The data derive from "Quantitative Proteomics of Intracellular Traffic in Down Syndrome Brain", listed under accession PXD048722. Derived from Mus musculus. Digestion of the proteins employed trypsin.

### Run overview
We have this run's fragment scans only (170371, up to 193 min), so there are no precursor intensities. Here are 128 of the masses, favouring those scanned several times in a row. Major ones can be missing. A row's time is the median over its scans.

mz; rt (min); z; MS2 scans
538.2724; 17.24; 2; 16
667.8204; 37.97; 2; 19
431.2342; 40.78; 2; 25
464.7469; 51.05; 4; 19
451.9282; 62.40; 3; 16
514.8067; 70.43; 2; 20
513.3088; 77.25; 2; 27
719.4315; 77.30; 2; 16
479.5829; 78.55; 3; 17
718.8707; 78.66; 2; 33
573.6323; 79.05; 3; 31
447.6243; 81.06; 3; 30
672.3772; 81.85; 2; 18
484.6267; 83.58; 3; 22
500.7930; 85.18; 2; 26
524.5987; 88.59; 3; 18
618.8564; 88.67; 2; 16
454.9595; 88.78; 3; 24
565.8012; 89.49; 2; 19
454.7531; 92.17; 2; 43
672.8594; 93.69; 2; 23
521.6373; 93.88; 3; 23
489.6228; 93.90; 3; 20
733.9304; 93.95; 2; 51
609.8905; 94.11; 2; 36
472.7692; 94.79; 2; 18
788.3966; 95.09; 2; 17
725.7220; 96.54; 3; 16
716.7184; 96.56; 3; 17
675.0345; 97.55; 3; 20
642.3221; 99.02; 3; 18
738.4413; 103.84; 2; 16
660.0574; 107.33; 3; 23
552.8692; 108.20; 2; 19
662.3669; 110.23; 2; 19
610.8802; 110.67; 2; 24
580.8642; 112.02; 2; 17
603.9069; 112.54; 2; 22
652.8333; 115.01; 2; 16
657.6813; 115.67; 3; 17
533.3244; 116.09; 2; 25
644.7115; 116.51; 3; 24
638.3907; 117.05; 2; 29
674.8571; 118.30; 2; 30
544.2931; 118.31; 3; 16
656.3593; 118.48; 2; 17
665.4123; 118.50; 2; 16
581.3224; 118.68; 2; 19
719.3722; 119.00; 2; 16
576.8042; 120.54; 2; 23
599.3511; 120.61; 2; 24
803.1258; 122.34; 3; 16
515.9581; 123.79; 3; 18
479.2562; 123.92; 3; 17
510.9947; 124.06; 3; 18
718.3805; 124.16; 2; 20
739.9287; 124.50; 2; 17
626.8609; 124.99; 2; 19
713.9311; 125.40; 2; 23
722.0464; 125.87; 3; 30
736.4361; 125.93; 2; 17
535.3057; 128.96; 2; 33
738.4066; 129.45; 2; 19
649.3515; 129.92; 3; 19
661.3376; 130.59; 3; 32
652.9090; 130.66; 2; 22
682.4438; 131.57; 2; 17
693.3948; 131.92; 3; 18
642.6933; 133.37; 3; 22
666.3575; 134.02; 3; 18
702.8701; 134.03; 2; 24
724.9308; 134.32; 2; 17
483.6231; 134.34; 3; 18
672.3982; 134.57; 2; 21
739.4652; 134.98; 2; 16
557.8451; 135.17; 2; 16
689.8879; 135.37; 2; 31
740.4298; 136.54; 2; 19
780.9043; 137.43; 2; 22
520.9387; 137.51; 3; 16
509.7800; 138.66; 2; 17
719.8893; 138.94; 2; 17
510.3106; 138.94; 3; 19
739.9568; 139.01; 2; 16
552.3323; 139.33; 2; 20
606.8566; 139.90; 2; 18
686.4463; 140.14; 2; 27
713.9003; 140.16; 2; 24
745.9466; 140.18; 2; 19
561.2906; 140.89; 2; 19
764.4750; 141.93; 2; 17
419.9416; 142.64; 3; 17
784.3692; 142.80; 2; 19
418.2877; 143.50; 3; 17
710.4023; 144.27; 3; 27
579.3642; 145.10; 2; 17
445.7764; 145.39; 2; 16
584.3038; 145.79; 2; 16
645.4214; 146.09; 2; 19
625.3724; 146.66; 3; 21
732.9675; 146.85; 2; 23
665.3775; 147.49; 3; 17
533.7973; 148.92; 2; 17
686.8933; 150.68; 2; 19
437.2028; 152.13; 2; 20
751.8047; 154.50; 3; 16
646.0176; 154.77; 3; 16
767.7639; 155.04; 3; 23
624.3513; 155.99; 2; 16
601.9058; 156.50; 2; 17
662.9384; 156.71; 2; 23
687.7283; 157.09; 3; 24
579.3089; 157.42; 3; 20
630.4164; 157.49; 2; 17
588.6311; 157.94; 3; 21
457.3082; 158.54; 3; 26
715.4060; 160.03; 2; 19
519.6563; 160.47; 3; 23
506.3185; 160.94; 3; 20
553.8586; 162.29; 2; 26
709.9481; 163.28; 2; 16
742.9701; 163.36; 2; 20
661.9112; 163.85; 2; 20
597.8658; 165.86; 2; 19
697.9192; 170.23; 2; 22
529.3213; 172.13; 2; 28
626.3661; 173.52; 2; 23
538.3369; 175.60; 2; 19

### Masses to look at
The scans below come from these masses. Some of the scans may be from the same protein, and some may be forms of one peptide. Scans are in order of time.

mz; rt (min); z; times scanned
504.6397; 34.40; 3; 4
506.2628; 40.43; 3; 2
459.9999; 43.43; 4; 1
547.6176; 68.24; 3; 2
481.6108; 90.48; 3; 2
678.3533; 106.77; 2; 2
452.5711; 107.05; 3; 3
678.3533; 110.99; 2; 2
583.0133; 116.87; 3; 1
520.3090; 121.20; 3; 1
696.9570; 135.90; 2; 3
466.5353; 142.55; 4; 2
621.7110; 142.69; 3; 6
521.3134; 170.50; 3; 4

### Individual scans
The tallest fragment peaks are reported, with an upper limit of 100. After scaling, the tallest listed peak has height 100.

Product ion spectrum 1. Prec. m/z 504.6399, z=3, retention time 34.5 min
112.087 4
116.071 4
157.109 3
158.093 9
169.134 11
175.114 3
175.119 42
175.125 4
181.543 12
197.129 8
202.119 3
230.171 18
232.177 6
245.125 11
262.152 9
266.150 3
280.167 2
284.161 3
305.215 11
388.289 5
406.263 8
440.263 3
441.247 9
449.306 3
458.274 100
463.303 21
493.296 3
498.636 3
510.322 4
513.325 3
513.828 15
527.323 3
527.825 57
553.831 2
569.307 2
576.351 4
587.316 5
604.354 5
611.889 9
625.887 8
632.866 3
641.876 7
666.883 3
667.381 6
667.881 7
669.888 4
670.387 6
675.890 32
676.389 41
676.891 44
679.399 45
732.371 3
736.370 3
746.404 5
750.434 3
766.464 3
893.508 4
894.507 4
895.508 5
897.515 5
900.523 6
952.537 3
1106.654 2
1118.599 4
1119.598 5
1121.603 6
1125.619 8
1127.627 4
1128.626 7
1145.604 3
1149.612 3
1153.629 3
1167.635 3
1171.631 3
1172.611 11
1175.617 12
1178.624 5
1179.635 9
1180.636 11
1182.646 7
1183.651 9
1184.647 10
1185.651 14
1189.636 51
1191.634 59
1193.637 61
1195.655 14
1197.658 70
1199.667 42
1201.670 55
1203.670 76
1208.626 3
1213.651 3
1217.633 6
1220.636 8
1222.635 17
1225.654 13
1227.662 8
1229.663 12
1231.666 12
Matches:
* [+304.2071]-TSK[+304.2071]EPVSR, 99%
Fragment annotation: y4 = 458.274, b4++ = 527.825, y1 = 175.119, b3++ = 463.303, tag ion = 305.215, y2-NH3 = 245.125, y1-NH3 = 158.093, y4-NH3 = 441.247, y2 = 262.152, b6++ = 625.887, b1 = 406.263, y5 = 587.316, b5++ = 576.351, R-NH3 immonium = 112.087, int(PVS) = 284.161, y4-H2O = 440.263, prec-H2O+++ = 498.636, b2 = 493.296, y1-H2O = 157.109, int(PVS-H2O) = 266.150, y7 = 1106.654, y5-H2O = 569.307, y7++ = 553.831

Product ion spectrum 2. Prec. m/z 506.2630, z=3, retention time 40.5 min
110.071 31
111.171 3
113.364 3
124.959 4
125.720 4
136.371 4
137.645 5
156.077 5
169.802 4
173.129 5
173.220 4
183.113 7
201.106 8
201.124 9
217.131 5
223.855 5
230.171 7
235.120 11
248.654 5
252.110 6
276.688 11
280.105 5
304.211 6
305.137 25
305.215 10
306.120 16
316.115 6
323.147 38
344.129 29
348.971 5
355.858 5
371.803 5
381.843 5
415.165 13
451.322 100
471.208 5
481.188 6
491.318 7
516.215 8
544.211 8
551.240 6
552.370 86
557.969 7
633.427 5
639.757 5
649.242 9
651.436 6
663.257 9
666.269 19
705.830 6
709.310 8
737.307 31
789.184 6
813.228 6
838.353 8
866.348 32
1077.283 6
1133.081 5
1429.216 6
Matches:
* ANHPMDAEVTK[+304.2071], 99%
Fragment annotation: y1 = 451.322, y2 = 552.370, b3 = 323.147, b8 = 866.348, H immonium = 110.071, b7 = 737.307, int(PMD) = 344.129, b3-H2O = 305.137, b6 = 666.269, b3-NH3 = 306.120, int(PMDA) = 415.165, y2++ = 276.688, int(HP) = 235.120, tag ion = 305.215, int(VT) = 201.124, b6-NH3 = 649.242, a8 = 838.353, a7 = 709.310, int(PMDAE) = 544.211, int(VT-H2O) = 183.113, b5 = 551.240, y3 = 651.436, int(DAE) = 316.115, int(NH) = 252.110, int(HPMD) = 481.188, y3-H2O = 633.427, int(VT-CO) = 173.129

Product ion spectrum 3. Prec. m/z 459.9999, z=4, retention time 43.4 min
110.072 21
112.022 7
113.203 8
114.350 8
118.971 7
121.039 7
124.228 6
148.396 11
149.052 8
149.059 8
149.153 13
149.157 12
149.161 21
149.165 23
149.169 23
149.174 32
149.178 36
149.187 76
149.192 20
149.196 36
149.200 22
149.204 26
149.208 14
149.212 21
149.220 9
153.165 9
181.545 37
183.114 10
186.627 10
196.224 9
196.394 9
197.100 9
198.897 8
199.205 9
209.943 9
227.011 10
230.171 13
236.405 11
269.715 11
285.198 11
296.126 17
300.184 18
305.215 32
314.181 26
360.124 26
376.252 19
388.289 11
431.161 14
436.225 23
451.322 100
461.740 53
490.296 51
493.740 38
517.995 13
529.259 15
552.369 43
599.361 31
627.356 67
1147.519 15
Matches:
* [+304.2071]-ANHPM[+15.9949]DAEVTK[+304.2071], 99%
Fragment annotation: y1 = 451.322, b3 = 627.356, b2 = 490.296, y2 = 552.369, b6++ = 493.740, tag ion = 305.215, a3 = 599.361, b3++ = 314.181, int(PM[+15.9949]D) = 360.124, b5++ = 436.225, H immonium = 110.072, b1 = 376.252, b7++ = 529.259, int(PM[+15.9949]DA) = 431.161

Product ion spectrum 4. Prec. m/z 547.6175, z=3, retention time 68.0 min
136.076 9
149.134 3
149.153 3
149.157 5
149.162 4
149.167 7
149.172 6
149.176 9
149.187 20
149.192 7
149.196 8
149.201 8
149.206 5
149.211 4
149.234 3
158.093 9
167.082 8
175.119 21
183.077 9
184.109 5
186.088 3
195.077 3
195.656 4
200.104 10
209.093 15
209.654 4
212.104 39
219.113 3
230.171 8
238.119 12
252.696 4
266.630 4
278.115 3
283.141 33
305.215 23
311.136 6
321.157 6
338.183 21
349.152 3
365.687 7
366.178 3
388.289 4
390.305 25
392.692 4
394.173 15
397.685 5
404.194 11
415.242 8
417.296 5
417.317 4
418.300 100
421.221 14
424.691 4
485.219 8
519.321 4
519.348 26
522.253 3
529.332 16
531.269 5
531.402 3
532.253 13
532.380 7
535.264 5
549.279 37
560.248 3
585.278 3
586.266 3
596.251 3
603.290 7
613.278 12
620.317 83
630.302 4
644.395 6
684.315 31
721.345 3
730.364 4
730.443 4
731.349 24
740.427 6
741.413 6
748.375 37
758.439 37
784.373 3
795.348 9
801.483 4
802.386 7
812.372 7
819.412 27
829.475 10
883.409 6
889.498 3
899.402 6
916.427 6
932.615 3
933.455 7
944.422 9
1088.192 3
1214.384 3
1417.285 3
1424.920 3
Matches:
* [+304.2071]-LEPNAQAQM[+15.9949]YR, 99%
Fragment annotation: b1 = 418.300, y5-CH4SO = 620.317, y6-CH4SO = 748.375, y4-CH4SO = 549.279, b4 = 758.439, int(PNA) = 283.141, y5 = 684.315, y7-CH4SO = 819.412, a2 = 519.348, a1 = 390.305, tag ion = 305.215, y2 = 338.183, y1 = 175.119, b2-H2O = 529.332, y3-CH4SO = 421.221, y4 = 613.278, b5 = 829.475, Y immonium = 136.076, y1-NH3 = 158.093, y6-NH3 = 795.348, y3 = 485.219, y8-CH4SO = 933.455, y6 = 812.372, b4-H2O = 740.427, y7 = 883.409, b3 = 644.395, y2-NH3 = 321.157, b4-NH3 = 741.413, a4 = 730.443, a5 = 801.483, y4-NH3 = 596.251

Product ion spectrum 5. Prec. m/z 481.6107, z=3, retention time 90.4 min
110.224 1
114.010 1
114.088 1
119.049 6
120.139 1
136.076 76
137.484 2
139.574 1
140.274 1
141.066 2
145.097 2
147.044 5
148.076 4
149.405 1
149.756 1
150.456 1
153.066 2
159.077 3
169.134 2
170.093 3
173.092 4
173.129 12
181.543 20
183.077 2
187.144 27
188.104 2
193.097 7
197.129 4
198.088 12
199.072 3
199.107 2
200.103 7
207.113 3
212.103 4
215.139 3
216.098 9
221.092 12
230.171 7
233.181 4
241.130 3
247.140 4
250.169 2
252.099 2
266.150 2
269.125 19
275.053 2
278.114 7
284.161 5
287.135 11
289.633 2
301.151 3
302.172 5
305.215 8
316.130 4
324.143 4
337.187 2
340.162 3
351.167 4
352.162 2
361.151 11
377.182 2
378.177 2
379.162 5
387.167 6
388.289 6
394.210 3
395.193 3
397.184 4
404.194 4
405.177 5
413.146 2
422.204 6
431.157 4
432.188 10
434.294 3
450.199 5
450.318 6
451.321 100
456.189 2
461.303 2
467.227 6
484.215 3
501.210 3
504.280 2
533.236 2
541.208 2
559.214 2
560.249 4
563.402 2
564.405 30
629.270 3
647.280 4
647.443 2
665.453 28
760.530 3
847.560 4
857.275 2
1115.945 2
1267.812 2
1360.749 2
Matches:
* YGGTAQSLTLK[+304.2071], 99%
Fragment annotation: y1 = 451.321, Y immonium = 136.076, y2 = 564.405, y3 = 665.453, int(LT-CO) = 187.144, int(AQS-H2O) = 269.125, b2 = 221.092, int(QS-H2O) = 198.088, b4-H2O = 361.151, int(AQS) = 287.135, b5-H2O = 432.188, int(QS) = 216.098, tag ion = 305.215, a2 = 193.097, int(AQ) = 200.103, b3 = 278.114, a5 = 422.204, b4 = 379.162, int(SLT-H2O) = 284.161, b5 = 450.199, int(SLT) = 302.172, int(LT-H2O) = 197.129, int(TA) = 173.092, b7-H2O = 647.280, b6-H2O = 560.249, y5-H2O = 847.560, a4 = 351.167, int(TAQ) = 301.151, y1-NH3 = 434.294, int(GT) = 159.077, int(LT) = 215.139, y4-H2O = 760.530, y3-H2O = 647.443, int(QS-CO) = 188.104, int(TA-CO) = 145.097, int(GT-H2O) = 141.066

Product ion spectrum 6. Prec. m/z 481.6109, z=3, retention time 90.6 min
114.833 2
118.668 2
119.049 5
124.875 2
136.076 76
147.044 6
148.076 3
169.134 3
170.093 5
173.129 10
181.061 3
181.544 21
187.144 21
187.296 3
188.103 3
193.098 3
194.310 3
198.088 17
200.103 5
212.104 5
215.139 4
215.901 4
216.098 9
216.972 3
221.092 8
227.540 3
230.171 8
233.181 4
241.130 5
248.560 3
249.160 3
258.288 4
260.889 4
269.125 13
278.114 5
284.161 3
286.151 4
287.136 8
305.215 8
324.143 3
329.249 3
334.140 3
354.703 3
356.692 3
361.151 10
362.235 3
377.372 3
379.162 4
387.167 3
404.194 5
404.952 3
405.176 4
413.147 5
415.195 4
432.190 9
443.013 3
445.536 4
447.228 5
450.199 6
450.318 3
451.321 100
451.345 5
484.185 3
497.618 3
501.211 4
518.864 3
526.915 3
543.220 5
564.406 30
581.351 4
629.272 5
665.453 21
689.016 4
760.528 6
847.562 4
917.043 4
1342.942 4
The same precursor as scan 5 and at about the same time. Recurring here: scan 5's b2, b3, b4, b5, y1, y2 and y3.
Matches:
* YGGTAQSLTLK[+304.2071], 99%
Fragment annotation: y1 = 451.321, Y immonium = 136.076, y2 = 564.406, int(LT-CO) = 187.144, y3 = 665.453, int(QS-H2O) = 198.088, int(AQS-H2O) = 269.125, b4-H2O = 361.151, b5-H2O = 432.190, int(QS) = 216.098, tag ion = 305.215, int(AQS) = 287.136, b2 = 221.092, b5 = 450.199, y4-H2O = 760.528, b3 = 278.114, int(AQ) = 200.103, y5-H2O = 847.562, b4 = 379.162, int(LT) = 215.139, int(QS-CO) = 188.103, a2 = 193.098

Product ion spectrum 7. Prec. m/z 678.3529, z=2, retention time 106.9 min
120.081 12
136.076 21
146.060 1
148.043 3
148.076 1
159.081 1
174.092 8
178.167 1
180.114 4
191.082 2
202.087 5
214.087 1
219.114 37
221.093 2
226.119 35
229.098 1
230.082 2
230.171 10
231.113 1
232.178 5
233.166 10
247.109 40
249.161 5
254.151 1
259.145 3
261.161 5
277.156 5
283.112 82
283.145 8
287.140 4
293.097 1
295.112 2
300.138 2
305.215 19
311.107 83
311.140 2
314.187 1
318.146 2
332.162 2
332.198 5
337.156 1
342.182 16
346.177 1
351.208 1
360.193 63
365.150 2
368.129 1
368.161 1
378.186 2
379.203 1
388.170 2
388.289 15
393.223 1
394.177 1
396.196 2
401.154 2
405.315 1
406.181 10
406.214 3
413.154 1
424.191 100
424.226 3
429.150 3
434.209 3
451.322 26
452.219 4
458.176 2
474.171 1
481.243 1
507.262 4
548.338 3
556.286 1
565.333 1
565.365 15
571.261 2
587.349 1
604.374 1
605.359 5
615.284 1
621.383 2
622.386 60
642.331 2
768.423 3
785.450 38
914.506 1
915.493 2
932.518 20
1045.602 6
Matches:
* M[+15.9949]YLFYGNK[+304.2071], 99%
Fragment annotation: b3 = 424.191, b2 = 311.107, a2 = 283.112, b3-CH4SO = 360.193, y3 = 622.386, b2-CH4SO = 247.109, y4 = 785.450, y1 = 451.322, Y immonium = 136.076, y5 = 932.518, tag ion = 305.215, y2 = 565.365, F immonium = 120.081, b3-H2O = 406.181, int(LF-CO) = 233.166, int(FY-CO) = 283.145, y6 = 1045.602, int(LF) = 261.161, y3-NH3 = 605.359, int(YL) = 277.156, int(YL-CO) = 249.161, b4-CH4SO = 507.262, y2-NH3 = 548.338, int(YLF) = 424.226, y4-NH3 = 768.423, int(FY) = 311.140, a3 = 396.196, y5-NH3 = 915.493, b4 = 571.261, int(YG) = 221.093, int(FYG) = 368.161, int(LFYG) = 481.243, b2-H2O = 293.097, y3-H2O = 604.374

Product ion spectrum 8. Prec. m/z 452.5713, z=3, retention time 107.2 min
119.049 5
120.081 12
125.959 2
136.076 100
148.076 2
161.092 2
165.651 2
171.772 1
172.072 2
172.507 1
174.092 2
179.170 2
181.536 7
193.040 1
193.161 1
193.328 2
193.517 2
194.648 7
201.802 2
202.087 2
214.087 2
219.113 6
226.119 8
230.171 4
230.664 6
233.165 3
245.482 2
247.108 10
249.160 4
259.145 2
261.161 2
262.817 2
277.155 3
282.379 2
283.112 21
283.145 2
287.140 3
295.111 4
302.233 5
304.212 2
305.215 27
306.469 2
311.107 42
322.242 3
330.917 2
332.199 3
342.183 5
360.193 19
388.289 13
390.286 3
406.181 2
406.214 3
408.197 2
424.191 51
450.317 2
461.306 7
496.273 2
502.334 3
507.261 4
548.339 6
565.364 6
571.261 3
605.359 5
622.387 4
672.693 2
The same neutral mass as scan 7, at another charge and at about the same time. Shared peaks include that scan's b2, b3, b4, y2 and y3.
Matches:
* M[+15.9949]YLFYGNK[+304.2071], 98%
Fragment annotation: Y immonium = 136.076, b3 = 424.191, b2 = 311.107, tag ion = 305.215, a2 = 283.112, b3-CH4SO = 360.193, F immonium = 120.081, b2-CH4SO = 247.108, y2-NH3 = 548.339, y2 = 565.364, y3-NH3 = 605.359, y3 = 622.387, b4-CH4SO = 507.261, int(YL-CO) = 249.160, int(YL) = 277.155, int(LF-CO) = 233.165, b4 = 571.261, b3-H2O = 406.181, int(LF) = 261.161, int(GN) = 172.072

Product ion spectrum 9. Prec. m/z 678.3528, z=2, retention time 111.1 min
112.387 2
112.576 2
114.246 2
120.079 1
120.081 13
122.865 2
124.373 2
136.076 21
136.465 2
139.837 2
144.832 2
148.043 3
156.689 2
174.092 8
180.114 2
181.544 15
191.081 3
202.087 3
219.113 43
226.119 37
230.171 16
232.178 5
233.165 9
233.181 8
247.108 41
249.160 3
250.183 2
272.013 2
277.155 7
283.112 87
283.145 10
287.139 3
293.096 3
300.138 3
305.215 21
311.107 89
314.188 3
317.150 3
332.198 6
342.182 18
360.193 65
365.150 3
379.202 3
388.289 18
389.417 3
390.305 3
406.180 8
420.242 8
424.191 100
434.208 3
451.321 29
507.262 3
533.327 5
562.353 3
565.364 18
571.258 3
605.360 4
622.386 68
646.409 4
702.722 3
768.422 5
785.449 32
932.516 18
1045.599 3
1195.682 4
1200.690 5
The same precursor as scan 7, but 4 min later. The peaks in common include that scan's b3, b4, y1, y2, y3, y4, y5 and y6.
Matches:
* M[+15.9949]YLFYGNK[+304.2071], 99%
Fragment annotation: b3 = 424.191, b2 = 311.107, a2 = 283.112, y3 = 622.386, b3-CH4SO = 360.193, b2-CH4SO = 247.108, y4 = 785.449, y1 = 451.321, Y immonium = 136.076, tag ion = 305.215, y2 = 565.364, y5 = 932.516, F immonium = 120.081, b3-H2O = 406.180, int(YL) = 277.155, y4-NH3 = 768.422, y3-NH3 = 605.360, b4-CH4SO = 507.262, b4 = 571.258, y6 = 1045.599, int(YL-CO) = 249.160, b2-H2O = 293.096

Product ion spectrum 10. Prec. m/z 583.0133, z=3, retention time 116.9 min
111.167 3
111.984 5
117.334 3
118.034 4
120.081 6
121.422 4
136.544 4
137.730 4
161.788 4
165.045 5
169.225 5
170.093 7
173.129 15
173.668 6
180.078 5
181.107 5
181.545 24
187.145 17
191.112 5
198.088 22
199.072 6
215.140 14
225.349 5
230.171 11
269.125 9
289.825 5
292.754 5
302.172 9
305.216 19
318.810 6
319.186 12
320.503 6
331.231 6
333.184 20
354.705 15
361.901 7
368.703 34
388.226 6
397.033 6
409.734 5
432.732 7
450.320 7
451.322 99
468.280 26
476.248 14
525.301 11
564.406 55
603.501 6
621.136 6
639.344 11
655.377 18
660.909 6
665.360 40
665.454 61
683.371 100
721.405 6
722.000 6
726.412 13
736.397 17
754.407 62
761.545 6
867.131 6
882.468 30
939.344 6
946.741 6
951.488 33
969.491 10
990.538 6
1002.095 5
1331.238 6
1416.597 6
Relative to scan 6, this peptide measures about 304.21 Da heavier. The peaks in common include that scan's y1, y2 and y3. Moved by the same mass: that scan's b2 to 525.301, b4 to 683.371, b5 to 754.407.
Matches:
* [+304.2071]-YGGTAQSLTLK[+304.2071], 99%
Fragment annotation: b4 = 683.371, y1 = 451.322, b5 = 754.407, y3 = 665.454, y2 = 564.406, b4-H2O = 665.360, b7-H2O = 951.488, b6 = 882.468, b1 = 468.280, tag ion = 305.216, a4 = 655.377, b5-H2O = 736.397, int(LT-CO) = 187.145, int(LT) = 215.140, a5 = 726.412, b2 = 525.301, b7 = 969.491, int(SLT) = 302.172

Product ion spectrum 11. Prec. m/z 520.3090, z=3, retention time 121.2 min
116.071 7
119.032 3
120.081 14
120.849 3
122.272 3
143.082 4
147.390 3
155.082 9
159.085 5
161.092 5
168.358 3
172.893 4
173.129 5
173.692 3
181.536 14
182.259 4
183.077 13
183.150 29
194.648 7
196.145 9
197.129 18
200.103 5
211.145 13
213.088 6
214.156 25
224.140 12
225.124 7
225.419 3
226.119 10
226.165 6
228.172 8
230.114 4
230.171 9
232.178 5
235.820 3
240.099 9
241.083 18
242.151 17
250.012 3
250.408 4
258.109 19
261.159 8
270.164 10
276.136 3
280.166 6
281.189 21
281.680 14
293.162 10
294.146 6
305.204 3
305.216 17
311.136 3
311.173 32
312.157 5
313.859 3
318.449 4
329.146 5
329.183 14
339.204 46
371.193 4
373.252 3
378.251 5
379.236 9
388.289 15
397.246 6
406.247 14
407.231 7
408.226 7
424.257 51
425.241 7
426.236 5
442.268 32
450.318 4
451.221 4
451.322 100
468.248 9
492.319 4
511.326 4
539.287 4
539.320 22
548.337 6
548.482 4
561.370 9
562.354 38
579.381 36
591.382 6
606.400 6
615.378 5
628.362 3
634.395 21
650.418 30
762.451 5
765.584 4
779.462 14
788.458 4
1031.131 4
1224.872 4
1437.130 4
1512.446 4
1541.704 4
Matches:
* QLSLPLQEAQK[+304.2071], 99%
Fragment annotation: y1 = 451.322, b4-H2O = 424.257, int(PLQ) = 339.204, y2-NH3 = 562.354, y2 = 579.381, b3-H2O = 311.173, b4 = 442.268, y3 = 650.418, int(LP-CO) = 183.150, a2 = 214.156, b5 = 539.320, b6-H2O = 634.395, int(QE) = 258.109, b2 = 242.151, tag ion = 305.216, b3 = 329.183, y2-NH3++ = 281.680, y4 = 779.462, int(LP) = 211.145, b2-H2O = 224.140, int(QE-H2O) = 240.099, int(PLQE) = 468.248, y2-H2O = 561.370, b4-NH3 = 425.241, b2-NH3 = 225.124, y1++ = 226.165, b7-H2O = 762.451, int(QEA) = 329.146, b3-NH3 = 312.157, int(AQ) = 200.103, a5 = 511.326, int(QE-CO) = 230.114, int(LQE) = 371.193, int(PLQEA) = 539.287, int(QEA-H2O) = 311.136

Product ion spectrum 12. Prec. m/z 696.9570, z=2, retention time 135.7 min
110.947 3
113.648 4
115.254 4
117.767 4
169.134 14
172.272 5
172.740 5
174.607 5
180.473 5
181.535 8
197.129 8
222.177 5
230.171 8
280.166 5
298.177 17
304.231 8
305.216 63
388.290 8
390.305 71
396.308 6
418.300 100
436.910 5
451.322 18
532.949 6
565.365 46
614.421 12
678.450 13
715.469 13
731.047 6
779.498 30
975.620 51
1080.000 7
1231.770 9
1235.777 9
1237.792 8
Matches:
* [+304.2071]-LPVTINK[+304.2071], 99%
Fragment annotation: b1 = 418.300, a1 = 390.305, tag ion = 305.216, y6 = 975.620, y2 = 565.365, y4 = 779.498, y1 = 451.322, int(PVT) = 298.177, int(PV-CO) = 169.134, y3 = 678.450, b4 = 715.469, b3 = 614.421, int(PV) = 197.129, int(PVT-H2O) = 280.166

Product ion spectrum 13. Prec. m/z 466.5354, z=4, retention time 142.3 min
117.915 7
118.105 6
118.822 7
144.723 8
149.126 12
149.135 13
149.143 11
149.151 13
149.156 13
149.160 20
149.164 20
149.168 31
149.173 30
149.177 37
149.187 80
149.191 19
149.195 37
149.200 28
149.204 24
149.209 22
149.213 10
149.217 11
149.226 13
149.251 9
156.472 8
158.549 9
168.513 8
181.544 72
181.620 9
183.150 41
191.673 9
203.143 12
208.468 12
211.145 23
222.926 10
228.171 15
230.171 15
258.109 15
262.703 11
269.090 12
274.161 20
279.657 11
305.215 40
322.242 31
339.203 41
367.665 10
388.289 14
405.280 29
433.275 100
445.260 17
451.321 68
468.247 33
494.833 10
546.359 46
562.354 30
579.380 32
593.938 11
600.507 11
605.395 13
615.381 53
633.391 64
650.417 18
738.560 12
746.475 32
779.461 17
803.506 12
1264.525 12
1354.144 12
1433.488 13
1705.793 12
Relative to scan 11, this peptide measures about 304.21 Da heavier. Recurring here: scan 11's y1, y2, y3 and y4. Shifted by that mass: scan 11's b2 to 546.359, b3 to 633.391, b4 to 746.475.
Matches:
* [+304.2071]-QLSLPLQEAQK[+304.2071], 99%
Fragment annotation: b1 = 433.275, y1 = 451.321, b3 = 633.391, b3-H2O = 615.381, b2 = 546.359, int(PLQ) = 339.203, tag ion = 305.215, int(PLQE) = 468.247, b4 = 746.475, y2 = 579.380, y2-NH3 = 562.354, a1 = 405.280, y3 = 650.417, y5-H2O++ = 445.260, y4 = 779.461, a3 = 605.395

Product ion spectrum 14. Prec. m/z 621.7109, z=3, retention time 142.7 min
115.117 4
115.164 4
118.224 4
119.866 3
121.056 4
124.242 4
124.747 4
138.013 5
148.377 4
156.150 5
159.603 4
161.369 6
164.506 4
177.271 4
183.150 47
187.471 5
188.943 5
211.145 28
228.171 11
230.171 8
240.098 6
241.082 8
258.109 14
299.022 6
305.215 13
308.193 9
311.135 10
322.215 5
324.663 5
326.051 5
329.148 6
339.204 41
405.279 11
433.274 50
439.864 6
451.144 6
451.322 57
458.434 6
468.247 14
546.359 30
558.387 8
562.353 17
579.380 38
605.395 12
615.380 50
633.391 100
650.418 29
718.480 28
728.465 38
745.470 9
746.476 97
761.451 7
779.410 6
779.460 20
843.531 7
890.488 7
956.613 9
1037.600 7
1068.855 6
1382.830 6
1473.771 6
Same neutral mass as scan 13, in a different charge state and at about the same time. Shared peaks include scan 13's b1, b2, b3, b4, y1, y2, y3 and y4.
Matches:
* [+304.2071]-QLSLPLQEAQK[+304.2071], 99%
Fragment annotation: b3 = 633.391, b4 = 746.476, y1 = 451.322, b3-H2O = 615.380, b1 = 433.274, int(LP-CO) = 183.150, int(PLQ) = 339.204, y2 = 579.380, b4-H2O = 728.465, b2 = 546.359, y3 = 650.418, a4 = 718.480, int(LP) = 211.145, y4 = 779.460, y2-NH3 = 562.353, int(QE) = 258.109, int(PLQE) = 468.247, tag ion = 305.215, a3 = 605.395, a1 = 405.279, int(QEA-H2O) = 311.135, b6 = 956.613, b5 = 843.531, y4-H2O = 761.451, y5-NH3 = 890.488, int(QEA) = 329.148, int(QE-H2O) = 240.098

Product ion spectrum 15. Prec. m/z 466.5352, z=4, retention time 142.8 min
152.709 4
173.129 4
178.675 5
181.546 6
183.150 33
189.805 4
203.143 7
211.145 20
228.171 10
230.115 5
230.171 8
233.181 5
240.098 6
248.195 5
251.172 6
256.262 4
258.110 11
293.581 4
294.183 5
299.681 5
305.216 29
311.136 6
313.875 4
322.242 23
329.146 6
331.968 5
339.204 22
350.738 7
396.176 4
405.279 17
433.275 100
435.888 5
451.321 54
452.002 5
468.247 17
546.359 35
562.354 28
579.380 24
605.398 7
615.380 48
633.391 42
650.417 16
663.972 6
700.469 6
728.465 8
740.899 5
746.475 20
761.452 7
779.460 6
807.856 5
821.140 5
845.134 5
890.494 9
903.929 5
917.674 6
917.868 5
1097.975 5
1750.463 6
Same precursor as scan 13 and at about the same time. The peaks in common include that scan's b1, b2, b3, b4, y1, y2, y3 and y4.
Matches:
* [+304.2071]-QLSLPLQEAQK[+304.2071], 99%
Fragment annotation: b1 = 433.275, y1 = 451.321, b3-H2O = 615.380, b3 = 633.391, b2 = 546.359, int(LP-CO) = 183.150, tag ion = 305.216, y2-NH3 = 562.354, y2 = 579.380, int(PLQ) = 339.204, b4 = 746.475, int(LP) = 211.145, int(PLQE) = 468.247, a1 = 405.279, y3 = 650.417, int(QE) = 258.110, y5-NH3 = 890.494, b4-H2O = 728.465, y4-H2O = 761.452, a3 = 605.398, int(QEA-H2O) = 311.136, int(QE-H2O) = 240.098, y4 = 779.460, int(QEA) = 329.146, int(QE-CO) = 230.115

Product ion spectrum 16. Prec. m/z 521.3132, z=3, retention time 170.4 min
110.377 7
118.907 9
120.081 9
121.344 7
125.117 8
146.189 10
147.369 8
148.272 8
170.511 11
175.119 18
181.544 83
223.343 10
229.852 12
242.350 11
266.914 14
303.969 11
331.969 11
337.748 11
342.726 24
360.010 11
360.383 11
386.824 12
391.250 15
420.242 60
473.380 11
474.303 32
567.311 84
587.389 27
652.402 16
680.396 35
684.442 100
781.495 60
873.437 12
Matches:
* [+304.2071]-DFLTPPLLSVR, 99%
Fragment annotation: y6 = 684.442, b2 = 567.311, y7 = 781.495, b1 = 420.242, b3 = 680.396, y4 = 474.303, y5 = 587.389, y6++ = 342.726, y1 = 175.119, a3 = 652.402, y7++ = 391.250, F immonium = 120.081

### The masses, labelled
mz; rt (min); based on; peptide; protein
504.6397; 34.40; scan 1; [+304.2071]-TSK[+304.2071]EPVSR; Ap2a1
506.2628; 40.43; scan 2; ANHPMDAEVTK[+304.2071]; Ap2a1
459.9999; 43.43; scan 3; [+304.2071]-ANHPM[+15.9949]DAEVTK[+304.2071]; Ap2a1
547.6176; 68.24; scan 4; [+304.2071]-LEPNAQAQM[+15.9949]YR; Ap2a1
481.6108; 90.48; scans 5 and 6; YGGTAQSLTLK[+304.2071]; Ap2a1
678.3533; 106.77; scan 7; M[+15.9949]YLFYGNK[+304.2071]; Ap2a1
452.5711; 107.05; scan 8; M[+15.9949]YLFYGNK[+304.2071]; Ap2a1
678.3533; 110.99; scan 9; M[+15.9949]YLFYGNK[+304.2071]; Ap2a1
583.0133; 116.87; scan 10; [+304.2071]-YGGTAQSLTLK[+304.2071]; Ap2a1
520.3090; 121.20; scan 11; QLSLPLQEAQK[+304.2071]; Ap2a1
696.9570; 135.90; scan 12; [+304.2071]-LPVTINK[+304.2071]; Ap2a1
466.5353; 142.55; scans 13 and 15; [+304.2071]-QLSLPLQEAQK[+304.2071]; Ap2a1
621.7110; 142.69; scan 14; [+304.2071]-QLSLPLQEAQK[+304.2071]; Ap2a1
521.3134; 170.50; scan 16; [+304.2071]-DFLTPPLLSVR; Ap2a1

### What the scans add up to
- Scans 1, 2, 3, 4, 5, 6, 7, 8, 9, 10, 11, 12, 13, 14, 15 and 16: 8 peptides of AP-2 complex subunit alpha-1 (Ap2a1, P17426). These scans cover residues 776-783, 833-843, 846-863, 881-891, 895-905, 945-955 and 960-967 of its 977 residues.